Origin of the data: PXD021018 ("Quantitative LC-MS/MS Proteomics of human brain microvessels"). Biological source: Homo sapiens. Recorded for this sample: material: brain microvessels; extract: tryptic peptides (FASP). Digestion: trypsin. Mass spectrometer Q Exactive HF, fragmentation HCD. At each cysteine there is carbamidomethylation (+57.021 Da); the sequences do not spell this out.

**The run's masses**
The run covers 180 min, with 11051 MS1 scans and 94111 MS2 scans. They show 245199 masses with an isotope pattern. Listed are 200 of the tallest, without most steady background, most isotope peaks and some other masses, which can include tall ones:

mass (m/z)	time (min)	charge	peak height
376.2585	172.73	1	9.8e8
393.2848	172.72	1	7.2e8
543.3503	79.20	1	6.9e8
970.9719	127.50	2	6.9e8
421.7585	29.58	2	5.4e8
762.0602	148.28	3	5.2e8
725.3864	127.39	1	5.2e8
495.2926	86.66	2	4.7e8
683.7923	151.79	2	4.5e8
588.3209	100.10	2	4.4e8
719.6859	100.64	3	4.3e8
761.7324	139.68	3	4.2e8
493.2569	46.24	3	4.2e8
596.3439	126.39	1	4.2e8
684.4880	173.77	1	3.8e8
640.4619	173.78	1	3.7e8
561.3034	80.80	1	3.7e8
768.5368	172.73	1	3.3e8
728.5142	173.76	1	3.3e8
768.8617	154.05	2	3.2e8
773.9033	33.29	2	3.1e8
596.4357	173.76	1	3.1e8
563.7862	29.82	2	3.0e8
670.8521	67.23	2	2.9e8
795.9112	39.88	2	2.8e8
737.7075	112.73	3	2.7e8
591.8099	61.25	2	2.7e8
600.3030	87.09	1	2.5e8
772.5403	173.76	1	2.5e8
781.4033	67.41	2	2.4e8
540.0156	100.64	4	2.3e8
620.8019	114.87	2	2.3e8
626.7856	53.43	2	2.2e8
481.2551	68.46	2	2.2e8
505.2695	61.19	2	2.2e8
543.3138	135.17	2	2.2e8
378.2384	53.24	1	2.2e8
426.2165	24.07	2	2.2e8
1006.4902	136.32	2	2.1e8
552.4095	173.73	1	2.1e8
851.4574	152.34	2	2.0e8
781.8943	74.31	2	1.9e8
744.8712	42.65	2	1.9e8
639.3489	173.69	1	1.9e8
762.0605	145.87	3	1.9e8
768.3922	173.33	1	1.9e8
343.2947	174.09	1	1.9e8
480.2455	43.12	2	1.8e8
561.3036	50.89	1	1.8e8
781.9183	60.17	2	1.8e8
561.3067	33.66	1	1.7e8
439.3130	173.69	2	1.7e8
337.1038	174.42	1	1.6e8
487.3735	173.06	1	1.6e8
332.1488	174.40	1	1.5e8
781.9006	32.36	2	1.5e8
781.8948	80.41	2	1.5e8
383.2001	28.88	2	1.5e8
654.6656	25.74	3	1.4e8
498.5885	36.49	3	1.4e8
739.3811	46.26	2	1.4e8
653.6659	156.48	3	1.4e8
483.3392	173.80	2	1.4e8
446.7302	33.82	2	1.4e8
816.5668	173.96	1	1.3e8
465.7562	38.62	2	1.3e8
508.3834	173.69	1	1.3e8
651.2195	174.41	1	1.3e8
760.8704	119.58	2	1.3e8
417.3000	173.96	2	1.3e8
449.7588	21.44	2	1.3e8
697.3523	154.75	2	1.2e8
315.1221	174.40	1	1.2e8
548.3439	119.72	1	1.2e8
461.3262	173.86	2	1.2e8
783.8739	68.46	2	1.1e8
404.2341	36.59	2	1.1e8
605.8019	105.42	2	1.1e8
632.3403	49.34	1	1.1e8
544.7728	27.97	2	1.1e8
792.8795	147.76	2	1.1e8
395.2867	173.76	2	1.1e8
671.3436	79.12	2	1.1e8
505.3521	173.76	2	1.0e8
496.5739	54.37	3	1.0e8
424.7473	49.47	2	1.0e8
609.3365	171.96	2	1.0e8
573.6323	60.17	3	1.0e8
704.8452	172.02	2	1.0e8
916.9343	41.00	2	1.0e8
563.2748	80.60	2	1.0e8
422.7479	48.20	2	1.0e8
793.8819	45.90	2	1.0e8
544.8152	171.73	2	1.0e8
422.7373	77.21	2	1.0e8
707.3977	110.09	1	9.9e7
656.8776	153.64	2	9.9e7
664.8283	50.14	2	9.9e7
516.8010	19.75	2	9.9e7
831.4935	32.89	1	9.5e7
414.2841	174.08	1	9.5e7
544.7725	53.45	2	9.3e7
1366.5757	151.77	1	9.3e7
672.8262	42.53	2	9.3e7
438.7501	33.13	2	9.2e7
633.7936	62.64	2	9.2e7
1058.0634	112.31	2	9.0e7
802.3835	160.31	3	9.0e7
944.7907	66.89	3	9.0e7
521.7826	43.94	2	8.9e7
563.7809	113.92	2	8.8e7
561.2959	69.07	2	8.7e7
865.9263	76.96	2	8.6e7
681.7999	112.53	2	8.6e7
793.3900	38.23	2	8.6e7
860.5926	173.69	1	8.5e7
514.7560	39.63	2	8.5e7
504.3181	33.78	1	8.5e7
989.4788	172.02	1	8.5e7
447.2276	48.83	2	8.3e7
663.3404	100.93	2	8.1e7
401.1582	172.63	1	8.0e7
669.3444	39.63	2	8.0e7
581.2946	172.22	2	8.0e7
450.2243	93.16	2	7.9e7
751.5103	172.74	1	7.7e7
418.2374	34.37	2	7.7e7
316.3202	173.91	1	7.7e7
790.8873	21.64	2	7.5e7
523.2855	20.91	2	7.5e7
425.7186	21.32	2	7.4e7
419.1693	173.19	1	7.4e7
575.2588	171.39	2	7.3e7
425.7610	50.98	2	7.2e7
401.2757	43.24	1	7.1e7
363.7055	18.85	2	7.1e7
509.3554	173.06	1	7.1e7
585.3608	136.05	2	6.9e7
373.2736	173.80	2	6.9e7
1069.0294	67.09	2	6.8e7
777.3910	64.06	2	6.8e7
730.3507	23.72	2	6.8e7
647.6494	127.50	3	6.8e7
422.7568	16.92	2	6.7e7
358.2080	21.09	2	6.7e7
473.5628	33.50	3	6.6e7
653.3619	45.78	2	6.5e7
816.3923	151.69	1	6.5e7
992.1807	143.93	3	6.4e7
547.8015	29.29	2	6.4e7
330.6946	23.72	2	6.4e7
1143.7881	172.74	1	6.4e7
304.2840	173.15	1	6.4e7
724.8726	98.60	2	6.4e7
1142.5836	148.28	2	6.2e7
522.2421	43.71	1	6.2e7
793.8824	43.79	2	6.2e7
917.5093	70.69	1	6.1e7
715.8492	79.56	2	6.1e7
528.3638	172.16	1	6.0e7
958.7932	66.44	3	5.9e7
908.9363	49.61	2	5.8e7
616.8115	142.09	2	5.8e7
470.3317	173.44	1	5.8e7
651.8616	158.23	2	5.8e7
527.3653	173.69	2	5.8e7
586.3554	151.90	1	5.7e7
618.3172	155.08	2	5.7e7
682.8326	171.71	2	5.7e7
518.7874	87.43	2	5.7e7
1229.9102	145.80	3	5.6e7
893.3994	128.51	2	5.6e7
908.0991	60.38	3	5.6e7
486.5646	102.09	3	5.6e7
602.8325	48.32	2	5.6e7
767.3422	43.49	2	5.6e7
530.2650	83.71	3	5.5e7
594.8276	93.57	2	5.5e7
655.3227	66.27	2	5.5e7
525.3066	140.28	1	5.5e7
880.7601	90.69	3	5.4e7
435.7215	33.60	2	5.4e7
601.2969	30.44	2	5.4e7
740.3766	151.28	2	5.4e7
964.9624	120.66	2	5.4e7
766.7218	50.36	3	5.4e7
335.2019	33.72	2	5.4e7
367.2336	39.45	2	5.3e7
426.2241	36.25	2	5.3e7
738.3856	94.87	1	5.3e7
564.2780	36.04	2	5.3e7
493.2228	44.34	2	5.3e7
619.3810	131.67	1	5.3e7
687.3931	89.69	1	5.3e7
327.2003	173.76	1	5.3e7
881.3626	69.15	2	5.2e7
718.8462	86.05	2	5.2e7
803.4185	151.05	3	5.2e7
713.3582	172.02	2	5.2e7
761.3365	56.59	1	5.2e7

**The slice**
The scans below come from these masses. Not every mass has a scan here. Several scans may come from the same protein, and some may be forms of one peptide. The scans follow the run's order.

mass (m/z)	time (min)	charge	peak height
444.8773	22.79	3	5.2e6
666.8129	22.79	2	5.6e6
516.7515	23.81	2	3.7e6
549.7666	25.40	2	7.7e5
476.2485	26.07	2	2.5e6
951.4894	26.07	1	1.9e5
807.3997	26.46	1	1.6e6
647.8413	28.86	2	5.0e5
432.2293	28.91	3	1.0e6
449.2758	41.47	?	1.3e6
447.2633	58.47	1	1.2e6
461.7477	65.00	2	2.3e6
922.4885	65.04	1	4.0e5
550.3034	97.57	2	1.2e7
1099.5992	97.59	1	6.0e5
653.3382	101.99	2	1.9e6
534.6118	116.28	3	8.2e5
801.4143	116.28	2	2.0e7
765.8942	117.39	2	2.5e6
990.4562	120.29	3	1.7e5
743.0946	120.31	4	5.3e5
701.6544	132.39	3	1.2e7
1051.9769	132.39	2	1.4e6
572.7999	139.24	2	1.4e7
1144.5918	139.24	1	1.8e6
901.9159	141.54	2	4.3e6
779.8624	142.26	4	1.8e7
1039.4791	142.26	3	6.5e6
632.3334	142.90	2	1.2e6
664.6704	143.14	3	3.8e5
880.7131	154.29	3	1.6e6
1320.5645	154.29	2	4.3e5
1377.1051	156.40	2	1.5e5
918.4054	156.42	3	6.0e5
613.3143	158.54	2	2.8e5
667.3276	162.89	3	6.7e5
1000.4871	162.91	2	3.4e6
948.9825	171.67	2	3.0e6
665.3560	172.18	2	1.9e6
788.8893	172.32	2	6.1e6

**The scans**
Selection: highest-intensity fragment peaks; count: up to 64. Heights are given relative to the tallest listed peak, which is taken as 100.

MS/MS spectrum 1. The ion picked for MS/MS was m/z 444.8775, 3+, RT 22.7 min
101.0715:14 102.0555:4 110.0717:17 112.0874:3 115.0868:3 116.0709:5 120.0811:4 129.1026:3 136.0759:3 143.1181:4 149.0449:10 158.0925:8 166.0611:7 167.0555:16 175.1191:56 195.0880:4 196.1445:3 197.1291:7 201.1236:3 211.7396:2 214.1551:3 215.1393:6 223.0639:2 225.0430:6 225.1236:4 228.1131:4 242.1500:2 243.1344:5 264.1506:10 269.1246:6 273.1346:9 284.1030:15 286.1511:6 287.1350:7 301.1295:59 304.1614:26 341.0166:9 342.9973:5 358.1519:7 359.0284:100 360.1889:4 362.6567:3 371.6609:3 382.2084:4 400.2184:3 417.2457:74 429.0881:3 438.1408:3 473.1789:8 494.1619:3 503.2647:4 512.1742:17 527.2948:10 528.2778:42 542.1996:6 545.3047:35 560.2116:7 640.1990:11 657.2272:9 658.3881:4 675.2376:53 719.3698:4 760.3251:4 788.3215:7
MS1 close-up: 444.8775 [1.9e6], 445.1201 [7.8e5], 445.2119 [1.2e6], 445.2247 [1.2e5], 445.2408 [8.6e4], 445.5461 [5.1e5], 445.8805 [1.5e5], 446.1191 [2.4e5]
Call: YHGDSDLQLER
How sure: firm, 99%
Fragment assignments: 101.07 immonium Q, 102.06 immonium E, 110.07 immonium H, 112.09 immonium R-NH3, 136.08 immonium Y, 158.09 y1-NH3, 175.12 y1, 195.09 int(HG), 214.16 int(LQ-CO), 215.14 int(LE-CO), 225.12 int(LE-H2O), 242.15 int(LQ), 243.13 int(LE), 264.15 y4-H2O++, 273.13 a2, 286.15 y2-H2O, 287.14 y2-NH3, 301.13 b2, 304.16 y2, 358.15 b3, 400.22 y3-NH3, 417.25 y3, 473.18 b4, 527.29 y4-H2O, 528.28 y4-NH3, 542.20 b5-H2O, 545.30 y4, 560.21 b5, 657.23 b6-H2O, 658.39 y5, 675.24 b6, 760.33 a7, 788.32 b7

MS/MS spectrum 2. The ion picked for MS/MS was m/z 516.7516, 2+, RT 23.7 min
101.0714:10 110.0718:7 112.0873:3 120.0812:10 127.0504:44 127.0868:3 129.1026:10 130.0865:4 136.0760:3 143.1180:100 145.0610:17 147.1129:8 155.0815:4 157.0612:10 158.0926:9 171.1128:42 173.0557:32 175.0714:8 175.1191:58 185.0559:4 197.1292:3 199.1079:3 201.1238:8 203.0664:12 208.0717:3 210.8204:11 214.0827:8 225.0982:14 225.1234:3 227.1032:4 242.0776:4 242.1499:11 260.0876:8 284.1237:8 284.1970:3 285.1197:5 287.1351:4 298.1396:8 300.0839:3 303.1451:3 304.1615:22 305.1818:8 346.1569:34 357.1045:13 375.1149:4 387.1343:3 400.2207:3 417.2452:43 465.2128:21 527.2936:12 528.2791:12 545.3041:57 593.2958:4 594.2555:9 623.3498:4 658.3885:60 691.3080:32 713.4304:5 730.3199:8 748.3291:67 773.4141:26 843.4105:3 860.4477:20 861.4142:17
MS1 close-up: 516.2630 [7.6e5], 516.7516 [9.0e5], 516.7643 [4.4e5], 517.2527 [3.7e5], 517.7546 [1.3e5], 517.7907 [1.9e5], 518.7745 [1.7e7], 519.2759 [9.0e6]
Against scan 1, the neutral mass is about 300.12 Da lighter. The peaks in common include scan 1's y1, y2, y3, y4 and y5. Moved by the same mass: scan 1's b4 to 173.06 (b2 here), b5 to 260.09 (b3 here), b6 to 375.11 (b4 here).
Call: GDSDLQLER
How sure: firm, 99%
Fragment assignments: 101.07 immonium Q, 112.09 immonium R-NH3, 145.06 a2, 158.09 y1-NH3, 173.06 b2, 175.07 int(DS-CO), 175.12 y1, 185.06 int(DS-H2O), 203.07 int(DS), 242.08 b3-H2O, 242.15 int(LQ), 260.09 b3, 287.14 y2-NH3, 304.16 y2, 357.10 b4-H2O, 375.11 b4, 400.22 y3-NH3, 417.25 y3, 527.29 y4-H2O, 528.28 y4-NH3, 545.30 y4, 658.39 y5, 773.41 y6, 860.45 y7

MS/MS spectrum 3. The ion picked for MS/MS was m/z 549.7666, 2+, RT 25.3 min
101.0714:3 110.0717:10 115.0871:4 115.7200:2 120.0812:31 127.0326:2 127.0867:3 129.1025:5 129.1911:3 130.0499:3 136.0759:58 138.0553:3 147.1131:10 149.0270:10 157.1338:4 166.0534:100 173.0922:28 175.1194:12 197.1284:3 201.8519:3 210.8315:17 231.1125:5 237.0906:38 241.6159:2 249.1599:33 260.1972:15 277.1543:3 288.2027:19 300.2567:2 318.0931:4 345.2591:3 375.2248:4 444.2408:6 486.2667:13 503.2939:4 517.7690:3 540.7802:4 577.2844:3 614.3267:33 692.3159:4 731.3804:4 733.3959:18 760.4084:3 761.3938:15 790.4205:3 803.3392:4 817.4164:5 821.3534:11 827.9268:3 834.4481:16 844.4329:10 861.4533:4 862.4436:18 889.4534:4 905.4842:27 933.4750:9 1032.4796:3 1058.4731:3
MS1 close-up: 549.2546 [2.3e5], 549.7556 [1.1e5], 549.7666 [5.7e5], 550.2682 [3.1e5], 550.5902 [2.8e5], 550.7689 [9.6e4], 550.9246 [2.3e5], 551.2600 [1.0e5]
Call: RISEQFTAM[Oxidation]
How sure: firm, 99%
Fragment assignments: 101.07 immonium Q, 120.08 immonium F, 166.05 y1, 173.09 y2-CH4SO, 237.09 y2, 486.27 b4, 517.77 p-CH4SO++, 614.33 b5, 733.40 a6, 761.39 b6, 834.45 a7, 844.43 b7-H2O, 862.44 b7, 905.48 a8, 933.48 b8

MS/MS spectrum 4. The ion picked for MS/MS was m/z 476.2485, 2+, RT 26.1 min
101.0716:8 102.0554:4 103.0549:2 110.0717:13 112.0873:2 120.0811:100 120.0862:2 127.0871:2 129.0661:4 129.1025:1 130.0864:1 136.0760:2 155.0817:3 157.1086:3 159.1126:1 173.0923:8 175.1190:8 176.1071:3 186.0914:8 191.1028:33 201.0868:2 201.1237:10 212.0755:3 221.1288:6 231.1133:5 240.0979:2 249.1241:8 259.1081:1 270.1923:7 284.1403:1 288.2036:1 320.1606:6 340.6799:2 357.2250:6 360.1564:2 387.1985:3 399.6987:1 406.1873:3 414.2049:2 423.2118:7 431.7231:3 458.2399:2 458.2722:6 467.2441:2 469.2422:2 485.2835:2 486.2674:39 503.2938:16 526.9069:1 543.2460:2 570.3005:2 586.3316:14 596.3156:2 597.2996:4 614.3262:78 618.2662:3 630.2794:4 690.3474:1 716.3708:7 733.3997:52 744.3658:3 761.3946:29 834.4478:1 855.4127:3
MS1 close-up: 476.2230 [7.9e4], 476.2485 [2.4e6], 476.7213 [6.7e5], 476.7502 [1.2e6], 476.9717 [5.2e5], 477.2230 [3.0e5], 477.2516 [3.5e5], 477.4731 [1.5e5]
Relative to scan 3, this peptide measures about 147.04 Da lighter. Recurring here: that scan's b4, b5 and b6.
Call: RISEQFTA
How sure: firm, 99%
Fragment assignments: 101.07 immonium Q, 102.06 immonium E, 112.09 immonium R-NH3, 120.08 immonium F, 173.09 y2-H2O, 191.10 y2, 201.12 int(IS), 221.13 int(FT-CO), 231.11 int(FT-H2O), 249.12 int(FT), 270.19 b2, 320.16 y3-H2O, 357.23 b3, 423.21 b7-NH3++, 431.72 b7++, 458.27 a4, 467.24 p-H2O++, 469.24 b4-NH3, 486.27 b4, 586.33 a5, 596.32 b5-H2O, 597.30 b5-NH3, 614.33 b5, 733.40 a6, 744.37 b6-NH3, 761.39 b6

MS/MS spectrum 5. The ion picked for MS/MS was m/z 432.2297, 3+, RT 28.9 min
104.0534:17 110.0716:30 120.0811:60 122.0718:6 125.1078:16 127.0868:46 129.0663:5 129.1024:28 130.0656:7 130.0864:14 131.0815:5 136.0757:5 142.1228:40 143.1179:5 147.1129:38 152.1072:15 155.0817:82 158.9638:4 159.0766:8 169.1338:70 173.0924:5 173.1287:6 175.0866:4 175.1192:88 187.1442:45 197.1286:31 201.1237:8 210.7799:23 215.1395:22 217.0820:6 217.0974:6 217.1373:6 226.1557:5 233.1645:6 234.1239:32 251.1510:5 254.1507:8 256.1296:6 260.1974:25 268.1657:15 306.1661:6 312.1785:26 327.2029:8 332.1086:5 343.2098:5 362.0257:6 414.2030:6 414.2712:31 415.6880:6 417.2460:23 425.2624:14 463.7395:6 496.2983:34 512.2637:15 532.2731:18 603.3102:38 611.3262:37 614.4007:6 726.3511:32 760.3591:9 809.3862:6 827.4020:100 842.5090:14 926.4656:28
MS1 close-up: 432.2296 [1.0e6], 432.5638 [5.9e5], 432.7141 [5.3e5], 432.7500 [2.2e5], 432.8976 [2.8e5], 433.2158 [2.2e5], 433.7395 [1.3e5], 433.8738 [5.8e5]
Call: LTGPVTDDALHR
How sure: firm, 99%
Fragment assignments: 110.07 immonium H, 175.12 y1, 187.14 a2, 197.13 b2-H2O, 215.14 b2, 254.15 b3-H2O, 256.13 int(TGP), 306.17 y5++, 312.18 y2, 332.11 int(TDD), 414.20 y7++, 425.26 y3, 463.74 y8++, 496.30 y4, 512.26 y9++, 611.33 y5, 726.35 y6, 809.39 y7-H2O, 827.40 y7, 926.47 y8

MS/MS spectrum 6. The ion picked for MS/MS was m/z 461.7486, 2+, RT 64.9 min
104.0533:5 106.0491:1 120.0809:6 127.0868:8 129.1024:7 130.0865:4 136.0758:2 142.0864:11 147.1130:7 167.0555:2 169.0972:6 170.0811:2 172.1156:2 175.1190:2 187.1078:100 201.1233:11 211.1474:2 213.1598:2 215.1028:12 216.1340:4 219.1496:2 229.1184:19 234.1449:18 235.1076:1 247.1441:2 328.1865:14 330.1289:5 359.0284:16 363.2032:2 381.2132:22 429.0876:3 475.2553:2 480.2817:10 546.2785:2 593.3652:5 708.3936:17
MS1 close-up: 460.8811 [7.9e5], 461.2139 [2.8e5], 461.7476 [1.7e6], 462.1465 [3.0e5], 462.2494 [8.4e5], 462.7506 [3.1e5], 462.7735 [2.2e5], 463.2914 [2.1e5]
Call: DVDIVFSK
How sure: firm, 99%
Fragment assignments: 120.08 immonium F, 129.10 y1-H2O, 130.09 y1-NH3, 147.11 y1, 187.11 a2, 201.12 int(DI-CO), 213.16 int(IV), 215.10 b2, 216.13 y2-H2O, 219.15 int(VF-CO), 229.12 int(DI), 234.14 y2, 235.11 int(FS), 247.14 int(VF), 328.19 int(VDI), 330.13 b3, 363.20 y3-H2O, 381.21 y3, 475.26 int(DIVF), 480.28 y4, 593.37 y5, 708.39 y6

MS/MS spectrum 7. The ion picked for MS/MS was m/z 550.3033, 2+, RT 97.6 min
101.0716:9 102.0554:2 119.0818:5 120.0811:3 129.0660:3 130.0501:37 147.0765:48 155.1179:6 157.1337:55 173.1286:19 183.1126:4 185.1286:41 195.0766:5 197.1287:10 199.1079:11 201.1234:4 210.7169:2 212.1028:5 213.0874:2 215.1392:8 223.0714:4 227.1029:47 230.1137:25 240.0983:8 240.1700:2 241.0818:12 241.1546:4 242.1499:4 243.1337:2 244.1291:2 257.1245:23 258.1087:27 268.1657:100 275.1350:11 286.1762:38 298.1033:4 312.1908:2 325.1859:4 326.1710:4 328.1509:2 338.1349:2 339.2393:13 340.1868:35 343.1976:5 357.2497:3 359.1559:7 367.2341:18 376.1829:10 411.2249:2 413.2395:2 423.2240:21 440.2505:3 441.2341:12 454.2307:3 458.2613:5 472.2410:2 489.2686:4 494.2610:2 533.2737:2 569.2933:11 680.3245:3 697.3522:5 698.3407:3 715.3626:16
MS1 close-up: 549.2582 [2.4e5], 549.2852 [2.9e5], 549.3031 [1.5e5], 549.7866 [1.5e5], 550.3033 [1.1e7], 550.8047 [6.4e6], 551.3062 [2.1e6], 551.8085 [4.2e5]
Call: ALTVPELTQQ
How sure: firm, 99%
Fragment assignments: 101.07 immonium Q, 102.06 immonium E, 129.07 y1-H2O, 130.05 y1-NH3, 147.08 y1, 157.13 a2, 173.13 int(TV-CO), 183.11 int(TV-H2O), 185.13 b2, 197.13 int(VP), 199.11 int(PE-CO), 201.12 int(TV), 212.10 int(TQ-H2O), 215.14 int(LT), 227.10 int(PE), 230.11 int(TQ), 243.13 int(EL), 257.12 y2-H2O, 258.11 y2-NH3, 268.17 b3-H2O, 275.14 y2, 286.18 b3, 325.19 int(LTQ-H2O), 326.17 int(VPE), 340.19 int(PEL), 343.20 int(LTQ), 359.16 y3-NH3, 367.23 b4-H2O, 376.18 y3, 441.23 int(PELT), 472.24 y4-NH3, 489.27 y4, 569.29 int(PELTQ), 697.35 y6-H2O, 698.34 y6-NH3, 715.36 y6

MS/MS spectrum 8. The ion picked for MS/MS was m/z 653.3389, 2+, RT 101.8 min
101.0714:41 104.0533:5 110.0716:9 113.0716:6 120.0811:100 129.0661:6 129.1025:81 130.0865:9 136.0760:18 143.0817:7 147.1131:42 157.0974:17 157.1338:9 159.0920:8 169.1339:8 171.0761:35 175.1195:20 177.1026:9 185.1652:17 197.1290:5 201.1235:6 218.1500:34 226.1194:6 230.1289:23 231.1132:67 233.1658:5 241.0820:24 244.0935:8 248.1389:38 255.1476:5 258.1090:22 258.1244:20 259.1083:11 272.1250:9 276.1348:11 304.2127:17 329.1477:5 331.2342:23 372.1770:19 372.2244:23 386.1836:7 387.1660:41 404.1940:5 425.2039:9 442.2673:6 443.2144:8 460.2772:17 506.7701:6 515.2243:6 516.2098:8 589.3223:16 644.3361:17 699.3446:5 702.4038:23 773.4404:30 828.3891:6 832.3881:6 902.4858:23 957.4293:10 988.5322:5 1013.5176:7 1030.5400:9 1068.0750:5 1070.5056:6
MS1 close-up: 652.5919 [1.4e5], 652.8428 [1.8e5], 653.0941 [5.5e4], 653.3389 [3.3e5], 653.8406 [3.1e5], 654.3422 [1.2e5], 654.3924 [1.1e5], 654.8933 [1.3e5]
Call: QFQEALEELAK
How sure: firm, 99%
Fragment assignments: 101.07 a1, 120.08 immonium F, 129.10 y1-H2O, 130.09 y1-NH3, 147.11 y1, 201.12 y2-NH3, 218.15 y2, 248.14 a2, 258.11 int(QE), 258.12 b2-H2O, 259.11 b2-NH3, 276.13 b2, 329.15 int(QEA), 331.23 y3, 372.18 int(LEE), 386.18 b3-H2O, 387.17 b3-NH3, 404.19 b3, 442.27 y4-H2O, 443.21 int(EALE), 460.28 y4, 506.77 y9-H2O++, 515.22 b4-H2O, 516.21 b4-NH3, 589.32 y5, 644.34 p-H2O++, 699.34 b6-H2O, 702.40 y6, 773.44 y7, 828.39 b7-H2O, 902.49 y8, 957.43 b8-H2O, 1013.52 y9-NH3, 1030.54 y9

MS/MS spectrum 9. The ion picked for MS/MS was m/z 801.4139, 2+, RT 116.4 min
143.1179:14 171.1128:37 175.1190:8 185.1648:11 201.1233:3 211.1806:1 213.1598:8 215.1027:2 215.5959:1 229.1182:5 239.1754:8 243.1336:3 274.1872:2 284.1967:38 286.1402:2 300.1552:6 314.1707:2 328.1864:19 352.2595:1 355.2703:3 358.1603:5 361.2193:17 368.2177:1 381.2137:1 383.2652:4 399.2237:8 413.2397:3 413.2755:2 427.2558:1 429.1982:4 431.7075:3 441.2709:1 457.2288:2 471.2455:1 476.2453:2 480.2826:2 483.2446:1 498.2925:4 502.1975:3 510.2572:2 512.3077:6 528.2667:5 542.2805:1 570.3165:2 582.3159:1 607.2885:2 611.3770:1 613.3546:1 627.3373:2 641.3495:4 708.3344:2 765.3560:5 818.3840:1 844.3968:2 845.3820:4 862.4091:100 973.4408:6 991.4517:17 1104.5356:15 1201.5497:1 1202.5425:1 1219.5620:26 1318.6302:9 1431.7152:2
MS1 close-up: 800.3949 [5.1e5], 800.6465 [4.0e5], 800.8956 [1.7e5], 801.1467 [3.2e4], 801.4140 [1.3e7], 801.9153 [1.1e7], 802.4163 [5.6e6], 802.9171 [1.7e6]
Call: AVLVDLEPGTMDSVR
How sure: firm, 99%
Fragment assignments: 143.12 a2, 171.11 b2, 175.12 y1, 185.16 int(VL-CO), 201.12 int(DL-CO), 213.16 int(VL), 215.10 int(VD), 229.12 int(DL), 243.13 int(LE), 274.19 y2, 284.20 b3, 328.19 int(LVD), 355.27 a4, 358.16 int(DLE), 361.22 y3, 383.27 b4, 427.26 int(VLVD), 431.71 y8++, 441.27 int(LVDL), 457.23 int(VDLE), 476.25 y4, 480.28 b5-H2O, 498.29 b5, 502.20 int(PGTMD), 607.29 y5, 611.38 b6, 708.33 y6, 765.36 y7, 844.40 y8-H2O, 845.38 y8-NH3, 862.41 y8, 973.44 y9-H2O, 991.45 y9, 1104.54 y10, 1201.55 y11-H2O, 1202.54 y11-NH3, 1219.56 y11, 1318.63 y12, 1431.72 y13

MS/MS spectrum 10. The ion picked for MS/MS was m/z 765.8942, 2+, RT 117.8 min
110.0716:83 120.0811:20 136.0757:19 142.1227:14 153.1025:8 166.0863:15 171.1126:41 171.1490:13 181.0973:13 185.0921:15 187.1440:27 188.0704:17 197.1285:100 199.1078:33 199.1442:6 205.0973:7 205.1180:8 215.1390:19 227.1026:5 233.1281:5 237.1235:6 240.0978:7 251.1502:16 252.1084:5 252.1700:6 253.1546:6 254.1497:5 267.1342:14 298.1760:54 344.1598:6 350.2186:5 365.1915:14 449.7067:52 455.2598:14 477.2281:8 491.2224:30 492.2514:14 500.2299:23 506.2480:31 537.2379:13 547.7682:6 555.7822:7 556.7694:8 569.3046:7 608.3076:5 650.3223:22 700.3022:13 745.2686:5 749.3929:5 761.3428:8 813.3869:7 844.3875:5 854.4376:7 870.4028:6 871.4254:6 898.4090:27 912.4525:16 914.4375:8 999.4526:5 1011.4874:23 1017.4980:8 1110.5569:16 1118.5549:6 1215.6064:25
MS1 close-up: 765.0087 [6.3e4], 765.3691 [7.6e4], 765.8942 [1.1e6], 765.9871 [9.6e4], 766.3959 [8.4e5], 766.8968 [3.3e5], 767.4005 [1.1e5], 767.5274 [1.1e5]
Call: LTTPTYGDLNHLVS
How sure: firm, 99%
Fragment assignments: 110.07 immonium H, 136.08 immonium Y, 187.14 a2, 197.13 b2-H2O, 205.12 y2, 215.14 b2, 298.18 b3-H2O, 350.22 int(HLV), 365.19 int(LNH), 455.26 y4, 569.30 y5, 608.31 y11++, 650.32 y12-NH3++, 854.44 y8, 1017.50 y9, 1118.55 y10, 1215.61 y11

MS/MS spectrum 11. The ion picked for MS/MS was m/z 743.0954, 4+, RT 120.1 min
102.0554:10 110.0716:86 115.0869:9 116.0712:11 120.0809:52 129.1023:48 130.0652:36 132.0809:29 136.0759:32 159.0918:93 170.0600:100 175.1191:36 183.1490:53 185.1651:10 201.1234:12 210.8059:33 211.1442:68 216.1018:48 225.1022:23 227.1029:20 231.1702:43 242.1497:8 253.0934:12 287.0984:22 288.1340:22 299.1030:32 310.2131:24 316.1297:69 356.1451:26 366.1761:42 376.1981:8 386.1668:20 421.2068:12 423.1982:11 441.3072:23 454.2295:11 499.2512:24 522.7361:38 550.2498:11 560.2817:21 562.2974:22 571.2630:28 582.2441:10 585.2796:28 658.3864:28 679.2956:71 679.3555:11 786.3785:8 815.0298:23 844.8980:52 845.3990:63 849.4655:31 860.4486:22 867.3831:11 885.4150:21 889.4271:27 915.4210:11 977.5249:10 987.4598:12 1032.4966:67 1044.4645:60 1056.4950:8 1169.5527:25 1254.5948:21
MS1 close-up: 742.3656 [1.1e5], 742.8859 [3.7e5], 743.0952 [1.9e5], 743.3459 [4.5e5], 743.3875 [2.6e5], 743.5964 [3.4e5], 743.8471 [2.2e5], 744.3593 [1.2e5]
Compared with scan 2, this peptide measures about 1936.86 Da heavier. Shared peaks include that scan's y1, y5 and y7.
Call: WEVISDEHGIDPTGTYHGDSDLQLER
How sure: good, 90%
Fragment assignments: 102.06 immonium E, 110.07 immonium H, 136.08 immonium Y, 159.09 immonium W, 175.12 y1, 288.13 a2, 316.13 b2, 423.20 int(HGID), 585.28 y10++, 658.39 y5, 844.90 y15++, 845.40 y15++ iso1, 860.45 y7, 885.42 y24+++, 987.46 y18++, 1032.50 y9, 1169.55 y10

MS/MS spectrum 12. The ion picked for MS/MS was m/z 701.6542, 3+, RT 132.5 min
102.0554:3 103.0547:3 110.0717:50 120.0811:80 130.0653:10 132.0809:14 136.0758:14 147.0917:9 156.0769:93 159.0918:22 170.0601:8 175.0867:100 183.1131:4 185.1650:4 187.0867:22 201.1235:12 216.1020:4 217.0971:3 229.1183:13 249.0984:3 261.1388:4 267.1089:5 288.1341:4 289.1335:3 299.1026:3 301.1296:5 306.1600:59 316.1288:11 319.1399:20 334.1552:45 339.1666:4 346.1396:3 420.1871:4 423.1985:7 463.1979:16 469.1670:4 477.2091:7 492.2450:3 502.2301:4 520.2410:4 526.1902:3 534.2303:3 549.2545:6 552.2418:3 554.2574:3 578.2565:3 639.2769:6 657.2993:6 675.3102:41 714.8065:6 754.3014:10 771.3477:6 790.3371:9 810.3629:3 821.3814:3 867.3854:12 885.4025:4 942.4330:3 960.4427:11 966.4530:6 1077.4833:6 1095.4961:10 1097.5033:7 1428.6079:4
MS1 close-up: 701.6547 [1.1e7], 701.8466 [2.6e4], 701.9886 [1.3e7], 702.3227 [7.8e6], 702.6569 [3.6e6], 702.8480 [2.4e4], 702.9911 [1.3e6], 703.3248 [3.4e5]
Call: FWEVISDEHGIDPTGTYH
How sure: firm, 99%
Fragment assignments: 102.06 immonium E, 110.07 immonium H, 120.08 immonium F, 136.08 immonium Y, 156.08 y1, 159.09 immonium W, 183.11 int(IS-H2O), 201.12 int(IS), 229.12 int(EV), 249.10 int(EH-H2O), 267.11 int(EH), 288.13 int(WE-CO), 301.13 y2-H2O, 306.16 a2, 316.13 int(WE), 319.14 y2, 334.16 b2, 420.19 y3, 423.20 int(HGID), 463.20 b3, 469.17 int(SDEH), 477.21 y4, 520.24 int(PTGTY), 549.25 y10++, 578.26 y5, 675.31 y6, 714.81 y13++, 771.35 y14++, 790.34 y7, 885.40 y16++, 942.43 y9-H2O, 960.44 y9, 1097.50 y10, 1428.61 y13

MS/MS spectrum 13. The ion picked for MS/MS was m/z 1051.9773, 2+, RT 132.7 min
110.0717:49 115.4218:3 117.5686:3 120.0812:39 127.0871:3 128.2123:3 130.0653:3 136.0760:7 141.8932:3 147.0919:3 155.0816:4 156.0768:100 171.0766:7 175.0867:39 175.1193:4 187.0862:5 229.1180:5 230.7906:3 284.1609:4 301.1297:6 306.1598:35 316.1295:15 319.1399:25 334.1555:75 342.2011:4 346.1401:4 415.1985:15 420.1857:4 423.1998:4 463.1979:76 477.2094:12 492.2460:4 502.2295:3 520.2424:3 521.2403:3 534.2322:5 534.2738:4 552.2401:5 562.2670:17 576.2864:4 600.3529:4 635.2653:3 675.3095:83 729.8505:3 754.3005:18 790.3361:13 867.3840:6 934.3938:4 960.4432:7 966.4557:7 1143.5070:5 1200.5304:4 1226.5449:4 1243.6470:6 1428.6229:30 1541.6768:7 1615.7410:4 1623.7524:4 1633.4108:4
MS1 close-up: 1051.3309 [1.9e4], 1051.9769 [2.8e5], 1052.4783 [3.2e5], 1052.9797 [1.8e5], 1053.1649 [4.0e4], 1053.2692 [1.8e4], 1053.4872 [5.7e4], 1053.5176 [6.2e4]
Same neutral mass as scan 12, in a different charge state and at about the same time. Recurring here: scan 12's b3, y1, y2, y3, y4, y6, y7 and y9.
Call: FWEVISDEHGIDPTGTYH
How sure: firm, 99%
Fragment assignments: 110.07 immonium H, 120.08 immonium F, 136.08 immonium Y, 156.08 y1, 229.12 int(EV), 301.13 y2-H2O, 306.16 a2, 316.13 int(WE), 319.14 y2, 334.16 b2, 342.20 int(EVI), 415.20 int(WEV), 420.19 y3, 423.20 int(HGID), 463.20 b3, 477.21 y4, 520.24 int(PTGTY), 534.27 a4, 562.27 b4, 675.31 y6, 790.34 y7, 960.44 y9, 1143.51 b9, 1200.53 b10, 1226.54 y11, 1541.68 y14

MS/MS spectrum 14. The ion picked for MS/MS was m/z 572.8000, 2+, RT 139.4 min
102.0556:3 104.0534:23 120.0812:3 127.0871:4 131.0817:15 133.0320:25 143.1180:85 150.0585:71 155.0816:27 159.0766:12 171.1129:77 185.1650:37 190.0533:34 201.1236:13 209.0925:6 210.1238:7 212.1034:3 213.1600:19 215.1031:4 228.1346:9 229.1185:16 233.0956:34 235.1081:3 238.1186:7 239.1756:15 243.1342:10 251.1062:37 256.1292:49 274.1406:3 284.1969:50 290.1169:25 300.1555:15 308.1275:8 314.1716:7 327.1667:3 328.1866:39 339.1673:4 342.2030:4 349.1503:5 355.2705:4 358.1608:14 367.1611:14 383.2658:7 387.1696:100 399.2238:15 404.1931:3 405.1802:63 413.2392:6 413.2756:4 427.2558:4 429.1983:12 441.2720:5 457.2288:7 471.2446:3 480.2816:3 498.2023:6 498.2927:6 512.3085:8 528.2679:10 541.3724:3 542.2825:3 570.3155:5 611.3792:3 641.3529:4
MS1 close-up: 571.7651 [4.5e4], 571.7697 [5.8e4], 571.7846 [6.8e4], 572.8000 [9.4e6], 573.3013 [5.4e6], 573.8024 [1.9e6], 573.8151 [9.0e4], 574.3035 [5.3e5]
Against scan 9, the neutral mass is about 457.23 Da lighter. Shared peaks include that scan's b2, b3, b4, b5 and b6. Shifted by that mass: that scan's y5 to 150.06 (y1 here), y6 to 251.11 (y2 here), y7 to 308.13 (y3 here), y8 to 405.18 (y4 here).
Call: AVLVDLEPGTM
How sure: firm, 99%
Fragment assignments: 102.06 immonium E, 104.05 immonium M, 127.09 int(PG-CO), 131.08 int(GT-CO), 143.12 a2, 150.06 y1, 155.08 int(PG), 159.08 int(GT), 171.11 b2, 185.17 int(VL-CO), 201.12 int(DL-CO), 213.16 int(VL), 215.10 int(VD), 229.12 int(DL), 233.10 y2-H2O, 238.12 int(PGT-H2O), 243.13 int(LE), 251.11 y2, 256.13 int(PGT), 284.20 b3, 290.12 y3-H2O, 308.13 y3, 328.19 int(LVD), 355.27 a4, 358.16 int(DLE), 383.27 b4, 387.17 y4-H2O, 405.18 y4, 427.26 int(VLVD), 441.27 int(LVDL), 457.23 int(VDLE), 480.28 b5-H2O, 498.29 b5, 611.38 b6

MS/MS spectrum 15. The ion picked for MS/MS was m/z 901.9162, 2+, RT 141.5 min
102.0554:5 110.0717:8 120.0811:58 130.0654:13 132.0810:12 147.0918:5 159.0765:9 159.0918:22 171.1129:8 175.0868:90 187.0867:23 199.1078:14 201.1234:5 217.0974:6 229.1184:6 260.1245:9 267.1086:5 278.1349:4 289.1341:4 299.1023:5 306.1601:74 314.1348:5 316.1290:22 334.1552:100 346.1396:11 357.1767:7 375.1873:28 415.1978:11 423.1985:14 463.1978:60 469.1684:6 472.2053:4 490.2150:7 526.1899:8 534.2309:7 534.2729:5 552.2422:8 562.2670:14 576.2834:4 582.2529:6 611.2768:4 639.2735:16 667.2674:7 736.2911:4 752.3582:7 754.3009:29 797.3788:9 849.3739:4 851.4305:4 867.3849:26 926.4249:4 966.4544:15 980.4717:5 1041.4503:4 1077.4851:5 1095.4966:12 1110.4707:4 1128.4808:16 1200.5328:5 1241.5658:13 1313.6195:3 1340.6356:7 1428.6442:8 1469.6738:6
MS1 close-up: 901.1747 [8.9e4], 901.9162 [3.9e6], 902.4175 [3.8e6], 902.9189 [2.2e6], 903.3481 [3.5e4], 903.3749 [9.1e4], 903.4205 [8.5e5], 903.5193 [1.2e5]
Against scan 13, the neutral mass is about 300.12 Da lighter. Shared peaks include that scan's b2, b3, b4 and b10. Moved by the same mass: scan 13's y6 to 375.19 (y4 here), y7 to 490.22 (y5 here), y11 to 926.42 (y9 here), y14 to 1241.57 (y12 here).
Call: FWEVISDEHGIDPTGT
How sure: firm, 99%
Fragment assignments: 102.06 y1-H2O, 110.07 immonium H, 120.08 immonium F, 159.08 y2-H2O, 159.09 immonium W, 171.11 int(GI), 199.11 int(PT), 201.12 int(IS), 229.12 int(EV), 260.12 y3-H2O, 267.11 int(EH), 278.13 y3, 306.16 a2, 314.13 int(DPT), 316.13 int(WE), 334.16 b2, 357.18 y4-H2O, 375.19 y4, 415.20 int(WEV), 423.20 int(HGID), 463.20 b3, 469.17 int(SDEH), 472.21 y5-H2O, 490.22 y5, 534.27 a4, 562.27 b4, 797.38 y8, 926.42 y9, 1041.45 y10, 1110.47 y11-H2O, 1128.48 y11, 1200.53 b10, 1241.57 y12, 1313.62 b11, 1340.64 y13, 1428.64 b12, 1469.67 y14

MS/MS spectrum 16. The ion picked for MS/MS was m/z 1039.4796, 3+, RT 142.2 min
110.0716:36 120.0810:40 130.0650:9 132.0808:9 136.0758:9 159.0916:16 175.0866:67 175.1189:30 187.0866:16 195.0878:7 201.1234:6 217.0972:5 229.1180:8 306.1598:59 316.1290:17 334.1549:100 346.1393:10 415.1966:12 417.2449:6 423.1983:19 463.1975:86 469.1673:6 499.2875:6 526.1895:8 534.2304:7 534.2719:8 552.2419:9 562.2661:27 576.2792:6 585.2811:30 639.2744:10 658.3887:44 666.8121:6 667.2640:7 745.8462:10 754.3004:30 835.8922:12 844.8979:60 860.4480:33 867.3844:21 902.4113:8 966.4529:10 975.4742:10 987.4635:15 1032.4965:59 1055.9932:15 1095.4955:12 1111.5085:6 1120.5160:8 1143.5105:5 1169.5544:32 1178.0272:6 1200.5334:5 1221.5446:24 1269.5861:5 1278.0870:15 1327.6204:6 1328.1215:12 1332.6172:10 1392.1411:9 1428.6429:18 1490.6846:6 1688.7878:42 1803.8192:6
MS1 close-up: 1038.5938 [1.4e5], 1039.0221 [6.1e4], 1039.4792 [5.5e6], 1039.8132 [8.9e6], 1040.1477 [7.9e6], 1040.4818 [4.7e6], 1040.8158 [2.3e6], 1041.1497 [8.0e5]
Compared with scan 11, this peptide measures about 147.06 Da heavier. The peaks in common include scan 11's y1, y5, y7, y9, y10, y10++, y15++ and y18++. Shifted by that mass: scan 11's b2 to 463.20 (b3 here).
Call: FWEVISDEHGIDPTGTYHGDSDLQLER
How sure: firm, 99%
Fragment assignments: 110.07 immonium H, 120.08 immonium F, 136.08 immonium Y, 159.09 immonium W, 175.12 y1, 195.09 int(HG), 201.12 int(IS), 229.12 int(EV), 306.16 a2, 316.13 int(WE), 334.15 b2, 415.20 int(WEV), 417.24 y3, 423.20 int(HGID), 463.20 b3, 469.17 int(SDEH), 534.27 a4, 562.27 b4, 576.28 y10-H2O++, 585.28 y10++, 658.39 y5, 666.81 y11++, 745.85 y13++, 835.89 y15-H2O++, 844.90 y15++, 860.45 y7, 902.41 y16++, 975.47 y8, 987.46 y18++, 1032.50 y9, 1055.99 y19++, 1111.51 y20-H2O++, 1120.52 y20++, 1143.51 b9, 1169.55 y10, 1178.03 y21++, 1200.53 b10, 1221.54 y22++, 1278.09 y23++, 1327.62 y24++, 1328.12 y24++ iso1, 1332.62 y11, 1392.14 y25++, 1428.64 b12, 1490.68 y13, 1688.79 y15, 1803.82 y16

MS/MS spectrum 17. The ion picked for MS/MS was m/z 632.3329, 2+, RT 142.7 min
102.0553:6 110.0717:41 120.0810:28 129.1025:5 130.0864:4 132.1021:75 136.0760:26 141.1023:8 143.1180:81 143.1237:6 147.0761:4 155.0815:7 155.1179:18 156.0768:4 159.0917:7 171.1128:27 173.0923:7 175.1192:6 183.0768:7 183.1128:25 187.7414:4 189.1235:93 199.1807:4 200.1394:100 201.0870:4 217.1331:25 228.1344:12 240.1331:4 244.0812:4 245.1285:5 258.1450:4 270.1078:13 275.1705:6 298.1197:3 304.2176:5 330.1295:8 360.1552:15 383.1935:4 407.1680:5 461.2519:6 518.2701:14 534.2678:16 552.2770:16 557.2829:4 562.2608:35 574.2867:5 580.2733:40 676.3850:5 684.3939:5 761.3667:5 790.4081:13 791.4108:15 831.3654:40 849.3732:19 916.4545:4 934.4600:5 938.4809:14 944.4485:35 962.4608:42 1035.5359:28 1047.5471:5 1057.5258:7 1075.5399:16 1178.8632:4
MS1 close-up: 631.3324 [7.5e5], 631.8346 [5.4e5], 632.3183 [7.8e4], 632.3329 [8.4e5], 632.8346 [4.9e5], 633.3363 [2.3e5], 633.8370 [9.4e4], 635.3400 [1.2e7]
Call: EAELHPGDLLGL
How sure: firm, 99%
Fragment assignments: 102.06 a1, 110.07 immonium H, 132.10 y1, 155.08 int(PG), 171.11 y2-H2O, 173.09 a2, 183.08 b2-H2O, 189.12 y2, 201.09 b2, 270.11 int(PGD), 330.13 b3, 383.19 int(PGDL), 407.17 int(HPGD), 552.28 a5, 562.26 b5-H2O, 580.27 b5, 684.39 y7, 831.37 b8-H2O, 849.37 b8, 934.46 a9, 944.45 b9-H2O, 962.46 b9, 1047.55 a10, 1057.53 b10-H2O, 1075.54 b10

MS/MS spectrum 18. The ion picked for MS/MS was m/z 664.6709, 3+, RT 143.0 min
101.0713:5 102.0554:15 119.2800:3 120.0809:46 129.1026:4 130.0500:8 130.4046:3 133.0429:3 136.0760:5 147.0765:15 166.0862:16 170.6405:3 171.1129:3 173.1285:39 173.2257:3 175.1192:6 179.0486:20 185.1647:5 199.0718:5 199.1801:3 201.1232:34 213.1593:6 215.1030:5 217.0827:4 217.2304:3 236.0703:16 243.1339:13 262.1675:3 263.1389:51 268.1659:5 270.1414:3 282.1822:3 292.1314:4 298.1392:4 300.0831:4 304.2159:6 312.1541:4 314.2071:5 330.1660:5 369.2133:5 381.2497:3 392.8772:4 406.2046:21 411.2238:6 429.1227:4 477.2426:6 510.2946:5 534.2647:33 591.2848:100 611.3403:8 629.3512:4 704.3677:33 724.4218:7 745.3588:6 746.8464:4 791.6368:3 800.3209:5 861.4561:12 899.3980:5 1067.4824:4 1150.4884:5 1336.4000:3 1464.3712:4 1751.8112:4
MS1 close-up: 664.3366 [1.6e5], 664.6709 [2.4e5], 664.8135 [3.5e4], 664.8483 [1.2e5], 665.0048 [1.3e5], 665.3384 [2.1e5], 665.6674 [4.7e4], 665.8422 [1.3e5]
Call: TVLESVLVDDSELGGAGSSR with an M+1 precursor
How sure: firm, 99%
Fragment assignments: 102.06 immonium E, 171.11 int(LG), 173.13 a2, 175.12 y1, 185.16 int(VL-CO), 199.07 int(ES-H2O), 201.12 b2, 213.16 int(VL), 215.10 int(VD), 217.08 int(ES), 243.13 int(LE), 312.15 int(LES-H2O), 314.21 b3, 330.17 int(LES), 406.20 y4, 477.24 y5, 534.26 y6, 591.28 y7, 611.34 b6-H2O, 629.35 b6, 704.37 y8, 724.42 b7-H2O, 1150.49 y12

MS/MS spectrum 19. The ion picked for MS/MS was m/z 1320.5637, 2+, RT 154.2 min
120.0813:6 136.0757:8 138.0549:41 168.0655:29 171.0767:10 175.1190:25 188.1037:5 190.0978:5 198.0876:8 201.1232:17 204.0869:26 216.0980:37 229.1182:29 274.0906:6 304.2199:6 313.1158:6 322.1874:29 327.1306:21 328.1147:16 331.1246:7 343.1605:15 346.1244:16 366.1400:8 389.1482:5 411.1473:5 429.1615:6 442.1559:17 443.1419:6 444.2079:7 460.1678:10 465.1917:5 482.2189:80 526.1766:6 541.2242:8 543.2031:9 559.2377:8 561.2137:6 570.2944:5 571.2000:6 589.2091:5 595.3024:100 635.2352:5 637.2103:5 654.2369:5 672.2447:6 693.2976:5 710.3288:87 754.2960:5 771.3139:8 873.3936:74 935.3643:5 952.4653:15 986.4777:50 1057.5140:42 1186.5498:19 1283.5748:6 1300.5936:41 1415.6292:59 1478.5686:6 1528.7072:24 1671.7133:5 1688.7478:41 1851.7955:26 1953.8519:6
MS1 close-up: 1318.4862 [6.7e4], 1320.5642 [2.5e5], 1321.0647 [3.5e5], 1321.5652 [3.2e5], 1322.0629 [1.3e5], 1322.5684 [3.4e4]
Call: VENTDETYCIDNEALYDICFR
How sure: firm, 99%
Fragment assignments: 120.08 immonium F, 136.08 immonium Y, 175.12 y1, 188.10 int(NT-CO), 198.09 int(NT-H2O), 201.12 a2, 216.10 int(NT), 229.12 b2, 313.12 int(NTD-H2O), 322.19 y2, 328.11 int(TDE-H2O), 331.12 int(NTD), 343.16 b3, 346.12 int(TDE), 389.15 int(CID), 444.21 b4, 460.17 int(ENTD), 465.19 y3-NH3, 482.22 y3, 541.22 b5-H2O, 559.24 b5, 595.30 y4, 693.30 y5-NH3, 710.33 y5, 771.31 b7-H2O, 873.39 y6, 935.36 b8-NH3, 986.48 y7, 1057.51 y8, 1186.55 y9, 1283.57 y10-NH3, 1300.59 y10, 1415.63 y11, 1528.71 y12, 1671.71 y13-NH3, 1688.75 y13, 1851.80 y14

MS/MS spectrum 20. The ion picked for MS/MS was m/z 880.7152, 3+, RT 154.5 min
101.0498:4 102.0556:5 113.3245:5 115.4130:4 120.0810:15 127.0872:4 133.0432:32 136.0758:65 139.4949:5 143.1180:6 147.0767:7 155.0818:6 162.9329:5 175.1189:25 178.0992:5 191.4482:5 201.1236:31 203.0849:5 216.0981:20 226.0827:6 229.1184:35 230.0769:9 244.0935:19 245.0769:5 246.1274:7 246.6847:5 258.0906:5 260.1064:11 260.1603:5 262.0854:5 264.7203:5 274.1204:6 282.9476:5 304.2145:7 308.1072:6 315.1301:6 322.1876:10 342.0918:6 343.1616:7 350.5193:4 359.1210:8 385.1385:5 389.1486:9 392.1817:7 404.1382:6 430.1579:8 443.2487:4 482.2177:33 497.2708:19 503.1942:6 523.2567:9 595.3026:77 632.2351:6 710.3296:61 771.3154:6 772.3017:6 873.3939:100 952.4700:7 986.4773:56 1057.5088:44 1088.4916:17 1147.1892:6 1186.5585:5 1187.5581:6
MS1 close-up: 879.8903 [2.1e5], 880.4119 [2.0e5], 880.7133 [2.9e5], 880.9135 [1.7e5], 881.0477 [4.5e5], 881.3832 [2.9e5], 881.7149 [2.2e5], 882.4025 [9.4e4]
The same neutral mass as scan 19, at another charge and at about the same time. The peaks in common include that scan's y2, y3, y4, y5, y6, y7, y8 and y9.
Call: VENTDETYCIDNEALYDICFR
How sure: firm, 99%
Fragment assignments: 102.06 immonium E, 120.08 immonium F, 133.04 immonium C(cam), 136.08 immonium Y, 175.12 y1, 201.12 a2, 216.10 int(NT), 226.08 int(EN-H2O), 229.12 b2, 230.08 int(DN), 244.09 int(EN), 245.08 int(DE), 246.13 int(CI-CO), 274.12 int(CI), 308.11 int(CF), 315.13 int(NEA), 322.19 y2, 343.16 b3, 359.12 int(DNE), 389.15 int(CID), 392.18 int(LYD), 430.16 int(DNEA), 482.22 y3, 503.19 int(CIDN), 595.30 y4, 710.33 y5, 771.32 b7-H2O, 772.30 b7-NH3, 873.39 y6, 986.48 y7, 1057.51 y8, 1186.56 y9, 1187.56 y9 iso1

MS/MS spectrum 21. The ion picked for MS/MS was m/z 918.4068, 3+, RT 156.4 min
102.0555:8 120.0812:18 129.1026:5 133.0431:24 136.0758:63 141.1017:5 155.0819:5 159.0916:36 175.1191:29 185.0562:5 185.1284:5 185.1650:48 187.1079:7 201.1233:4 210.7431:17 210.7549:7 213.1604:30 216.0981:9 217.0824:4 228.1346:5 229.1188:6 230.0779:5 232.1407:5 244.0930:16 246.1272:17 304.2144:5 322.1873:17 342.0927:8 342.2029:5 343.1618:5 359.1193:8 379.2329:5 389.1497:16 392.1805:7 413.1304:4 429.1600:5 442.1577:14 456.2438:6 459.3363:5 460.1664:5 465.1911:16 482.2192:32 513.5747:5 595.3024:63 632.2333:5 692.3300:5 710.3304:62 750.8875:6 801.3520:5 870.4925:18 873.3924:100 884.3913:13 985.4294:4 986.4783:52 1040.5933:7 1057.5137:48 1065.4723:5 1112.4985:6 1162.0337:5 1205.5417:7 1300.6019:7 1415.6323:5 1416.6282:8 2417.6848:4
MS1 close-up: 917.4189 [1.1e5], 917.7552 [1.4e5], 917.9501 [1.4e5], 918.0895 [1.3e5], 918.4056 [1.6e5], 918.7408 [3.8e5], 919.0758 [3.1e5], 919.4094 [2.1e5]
Compared with scan 20, this peptide measures about 113.07 Da heavier. Recurring here: that scan's y1, y2, y3, y4, y5, y6, y7 and y8. Moved by the same mass: that scan's b2 to 342.20 (b3 here), b3 to 456.24 (b4 here).
Call: LVENTDETYCIDNEALYDICFR
How sure: firm, 99%
Fragment assignments: 102.06 immonium E, 120.08 immonium F, 133.04 immonium C(cam), 136.08 immonium Y, 175.12 y1, 185.13 int(AL), 185.17 a2, 201.12 int(VE-CO), 213.16 b2, 216.10 int(NT), 217.08 int(TD), 229.12 int(VE), 230.08 int(DN), 244.09 int(EN), 322.19 y2, 342.20 b3, 343.16 int(VEN), 359.12 int(DNE), 389.15 int(CID), 392.18 int(LYD), 456.24 b4, 460.17 int(ENTD), 465.19 y3-NH3, 482.22 y3, 595.30 y4, 710.33 y5, 873.39 y6, 986.48 y7, 1057.51 y8, 1065.47 b9, 1300.60 y10, 1415.63 y11, 1416.63 y11 iso1

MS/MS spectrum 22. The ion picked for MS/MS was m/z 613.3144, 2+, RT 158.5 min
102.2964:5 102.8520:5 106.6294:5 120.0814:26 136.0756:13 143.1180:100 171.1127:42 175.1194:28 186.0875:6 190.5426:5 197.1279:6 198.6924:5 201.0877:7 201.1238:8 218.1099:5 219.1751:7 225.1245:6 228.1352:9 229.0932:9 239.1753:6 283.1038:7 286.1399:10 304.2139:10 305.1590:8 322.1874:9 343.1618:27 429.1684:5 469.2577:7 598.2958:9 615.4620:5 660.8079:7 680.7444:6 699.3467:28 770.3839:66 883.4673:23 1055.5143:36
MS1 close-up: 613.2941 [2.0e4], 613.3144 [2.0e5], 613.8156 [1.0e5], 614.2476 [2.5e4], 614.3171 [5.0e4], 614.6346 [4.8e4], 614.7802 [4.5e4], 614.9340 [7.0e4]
Call: GLGDIATEFFR
How sure: firm, 99%
Fragment assignments: 120.08 immonium F, 143.12 a2, 171.11 b2, 175.12 y1, 228.14 b3, 286.14 int(LGD), 305.16 y2-NH3, 322.19 y2, 343.16 b4, 469.26 y3, 598.30 y4, 699.35 y5, 770.38 y6, 883.47 y7, 1055.51 y9

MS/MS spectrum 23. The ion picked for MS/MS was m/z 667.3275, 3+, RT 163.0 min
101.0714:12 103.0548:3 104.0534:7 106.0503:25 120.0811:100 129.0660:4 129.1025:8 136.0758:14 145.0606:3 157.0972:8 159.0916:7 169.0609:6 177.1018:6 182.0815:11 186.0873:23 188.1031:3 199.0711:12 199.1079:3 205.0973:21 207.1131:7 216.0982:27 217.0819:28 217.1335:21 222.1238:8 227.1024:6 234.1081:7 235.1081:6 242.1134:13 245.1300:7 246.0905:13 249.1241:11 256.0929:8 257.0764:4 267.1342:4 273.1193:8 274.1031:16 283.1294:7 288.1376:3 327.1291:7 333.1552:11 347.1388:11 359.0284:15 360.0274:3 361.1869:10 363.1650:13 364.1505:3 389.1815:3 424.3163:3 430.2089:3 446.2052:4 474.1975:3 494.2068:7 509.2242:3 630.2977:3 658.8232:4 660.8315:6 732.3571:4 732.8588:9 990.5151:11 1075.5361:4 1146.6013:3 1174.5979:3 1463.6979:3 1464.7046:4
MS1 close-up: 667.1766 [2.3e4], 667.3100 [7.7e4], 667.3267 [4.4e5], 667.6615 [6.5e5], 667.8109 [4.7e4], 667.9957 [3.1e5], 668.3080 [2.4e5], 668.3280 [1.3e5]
Call: SGPFGQIFRPDNFVFGQS
How sure: firm, 99%
Fragment assignments: 101.07 immonium Q, 106.05 y1, 120.08 immonium F, 145.06 b2, 177.10 int(FG-CO), 186.09 int(GQ), 205.10 int(FG), 216.10 y2-H2O, 217.08 y2-NH3, 217.13 int(PF-CO), 234.11 y2, 242.11 b3, 245.13 int(PF), 273.12 y3-H2O, 274.10 y3-NH3, 327.13 int(PDN), 333.16 int(FGQ), 361.19 a4, 389.18 b4, 430.21 int(PFGQ), 446.21 b5, 474.20 int(PDNF), 658.82 b12++, 732.36 b13++, 990.52 b9, 1463.70 b13, 1464.70 b13 iso1

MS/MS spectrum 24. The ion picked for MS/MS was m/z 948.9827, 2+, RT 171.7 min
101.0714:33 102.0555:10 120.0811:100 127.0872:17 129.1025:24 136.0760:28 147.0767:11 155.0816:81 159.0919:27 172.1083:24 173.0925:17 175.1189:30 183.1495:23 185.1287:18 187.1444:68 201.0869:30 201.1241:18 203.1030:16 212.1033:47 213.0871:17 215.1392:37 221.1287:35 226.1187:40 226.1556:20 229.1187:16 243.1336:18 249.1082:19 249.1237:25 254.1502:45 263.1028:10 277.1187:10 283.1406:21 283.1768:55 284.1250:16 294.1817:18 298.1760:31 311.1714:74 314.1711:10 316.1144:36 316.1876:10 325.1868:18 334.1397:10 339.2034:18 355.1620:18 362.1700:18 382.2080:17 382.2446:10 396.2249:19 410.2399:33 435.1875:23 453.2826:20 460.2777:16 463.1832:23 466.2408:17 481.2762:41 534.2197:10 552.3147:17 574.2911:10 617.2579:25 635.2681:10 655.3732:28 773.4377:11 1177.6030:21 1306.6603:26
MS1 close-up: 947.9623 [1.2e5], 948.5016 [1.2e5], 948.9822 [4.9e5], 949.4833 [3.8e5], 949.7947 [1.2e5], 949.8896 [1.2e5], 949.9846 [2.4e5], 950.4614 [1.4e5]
Call: TITFEQFQEALEELAK
How sure: good, 90%
Fragment assignments: 101.07 immonium Q, 102.06 immonium E, 120.08 immonium F, 129.10 y1-H2O, 187.14 a2, 201.12 y2-NH3, 215.14 b2, 298.18 b3-H2O, 316.19 b3, 460.28 y4, 574.29 b5-H2O, 773.44 y7, 1177.60 y10

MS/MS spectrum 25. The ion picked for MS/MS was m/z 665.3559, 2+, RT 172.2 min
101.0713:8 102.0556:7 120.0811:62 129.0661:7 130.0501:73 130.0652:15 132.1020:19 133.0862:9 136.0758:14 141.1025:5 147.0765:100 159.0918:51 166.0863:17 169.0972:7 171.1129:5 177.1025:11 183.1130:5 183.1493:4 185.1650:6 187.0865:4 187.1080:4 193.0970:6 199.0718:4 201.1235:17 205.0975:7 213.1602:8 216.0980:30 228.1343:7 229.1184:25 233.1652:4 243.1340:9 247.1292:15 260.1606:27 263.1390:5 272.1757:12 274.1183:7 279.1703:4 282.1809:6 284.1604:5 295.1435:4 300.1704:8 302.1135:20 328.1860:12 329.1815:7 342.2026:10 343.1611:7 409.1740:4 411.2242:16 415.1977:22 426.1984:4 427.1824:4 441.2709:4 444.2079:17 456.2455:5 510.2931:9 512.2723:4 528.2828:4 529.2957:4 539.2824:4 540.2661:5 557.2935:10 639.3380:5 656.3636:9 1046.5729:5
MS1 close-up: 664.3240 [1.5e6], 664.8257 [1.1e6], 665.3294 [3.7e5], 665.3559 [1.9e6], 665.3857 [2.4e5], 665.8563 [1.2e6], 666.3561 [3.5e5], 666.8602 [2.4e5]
Call: TNLDLVLDWLQ
How sure: firm, 99%
Fragment assignments: 101.07 immonium Q, 129.07 y1-H2O, 130.05 y1-NH3, 147.08 y1, 159.09 immonium W, 185.17 int(LV-CO), 199.07 b2-NH3, 201.12 int(LD-CO), 213.16 int(LV), 216.10 b2, 228.13 int(NL), 229.12 int(LD), 243.13 y2-NH3, 260.16 y2, 272.18 int(WL-CO), 274.12 int(DW-CO), 300.17 int(WL), 302.11 int(DW), 328.19 int(DLV), 329.18 b3, 342.20 int(LDL), 343.16 int(NLD), 415.20 int(LDW), 426.20 b4-H2O, 427.18 b4-NH3, 441.27 int(LDLV), 444.21 b4, 456.25 int(NLDL), 528.28 int(LDWL), 529.30 a5, 539.28 b5-H2O, 540.27 b5-NH3, 557.29 b5, 639.34 b6-NH3, 656.36 b6

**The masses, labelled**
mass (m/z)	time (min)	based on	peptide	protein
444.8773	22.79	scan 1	YHGDSDLQLER	TUBB4B (or a close relative)
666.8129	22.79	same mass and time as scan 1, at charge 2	YHGDSDLQLER	TUBB4B (or a close relative)
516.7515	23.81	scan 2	GDSDLQLER	TUBB4B (or a close relative)
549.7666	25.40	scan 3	RISEQFTAM[Oxidation]	TUBB4B (or a close relative)
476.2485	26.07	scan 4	RISEQFTA	TUBB4B (or a close relative)
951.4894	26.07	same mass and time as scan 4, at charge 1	RISEQFTA	TUBB4B (or a close relative)
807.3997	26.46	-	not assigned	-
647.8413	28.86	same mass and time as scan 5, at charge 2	LTGPVTDDALHR	RASIP1
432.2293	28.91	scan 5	LTGPVTDDALHR	RASIP1
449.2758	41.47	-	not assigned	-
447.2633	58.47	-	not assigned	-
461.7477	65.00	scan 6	DVDIVFSK	TPPP (or a close relative)
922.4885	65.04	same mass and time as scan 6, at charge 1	DVDIVFSK	TPPP (or a close relative)
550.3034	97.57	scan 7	ALTVPELTQQ	TUBB4B (or a close relative)
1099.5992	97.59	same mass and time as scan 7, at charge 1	ALTVPELTQQ	TUBB4B (or a close relative)
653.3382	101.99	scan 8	QFQEALEELAK	TPPP
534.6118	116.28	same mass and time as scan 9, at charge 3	AVLVDLEPGTMDSVR	TUBB4B (or a close relative)
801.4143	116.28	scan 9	AVLVDLEPGTMDSVR	TUBB4B (or a close relative)
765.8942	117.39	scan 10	LTTPTYGDLNHLVS	TUBB4B (or a close relative)
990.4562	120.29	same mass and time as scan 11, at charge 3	WEVISDEHGIDPTGTYHGDSDLQLER	TUBB4B (or a close relative)
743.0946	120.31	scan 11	WEVISDEHGIDPTGTYHGDSDLQLER	TUBB4B (or a close relative)
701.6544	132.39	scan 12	FWEVISDEHGIDPTGTYH	TUBB4B (or a close relative)
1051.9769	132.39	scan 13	FWEVISDEHGIDPTGTYH	TUBB4B (or a close relative)
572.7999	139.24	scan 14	AVLVDLEPGTM	TUBB4B (or a close relative)
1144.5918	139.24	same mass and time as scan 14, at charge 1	AVLVDLEPGTM	TUBB4B (or a close relative)
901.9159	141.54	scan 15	FWEVISDEHGIDPTGT	TUBB4B (or a close relative)
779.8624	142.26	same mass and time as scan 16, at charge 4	FWEVISDEHGIDPTGTYHGDSDLQLER	TUBB4B (or a close relative)
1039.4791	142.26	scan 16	FWEVISDEHGIDPTGTYHGDSDLQLER	TUBB4B (or a close relative)
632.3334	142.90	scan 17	EAELHPGDLLGL	RASIP1
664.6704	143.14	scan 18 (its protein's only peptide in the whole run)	TVLESVLVDDSELGGAGSSR with an M+1 precursor	PTGDR2 (rests on one peptide)
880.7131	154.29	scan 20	VENTDETYCIDNEALYDICFR	TUBB4B (or a close relative)
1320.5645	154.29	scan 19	VENTDETYCIDNEALYDICFR	TUBB4B (or a close relative)
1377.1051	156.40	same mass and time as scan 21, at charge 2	LVENTDETYCIDNEALYDICFR	TUBB4B (or a close relative)
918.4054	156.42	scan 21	LVENTDETYCIDNEALYDICFR	TUBB4B (or a close relative)
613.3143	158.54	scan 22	GLGDIATEFFR	RASIP1
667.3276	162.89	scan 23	SGPFGQIFRPDNFVFGQS	TUBB4B (or a close relative)
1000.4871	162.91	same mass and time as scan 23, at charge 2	SGPFGQIFRPDNFVFGQS	TUBB4B (or a close relative)
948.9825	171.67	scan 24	TITFEQFQEALEELAK	TPPP
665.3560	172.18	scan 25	TNLDLVLDWLQ	RASIP1
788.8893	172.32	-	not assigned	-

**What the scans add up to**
- Scans 1, 2, 3, 4, 7, 9, 10, 11, 12, 13, 14, 15, 16, 19, 20, 21 and 23: 15 peptides of Tubulin beta-4B chain (TUBB4B, P68371). These scans cover residues 20-46, 63-95, 192-213, 217-230, 283-292 and 380-388 of its 445 residues. Each could also come from a close relative.
- Scans 5, 17, 22 and 25: 4 peptides of Ras-interacting protein 1 (RASIP1, Q5U651). These scans cover residues 468-479, 807-817, 820-830 and 921-932 of its 963 residues.
- Scans 6, 8 and 24: 3 peptides of Tubulin polymerization-promoting protein (TPPP, O94811). These scans cover residues 95-102 and 110-125 of its 219 residues. 1 of the peptides could also come from a close relative.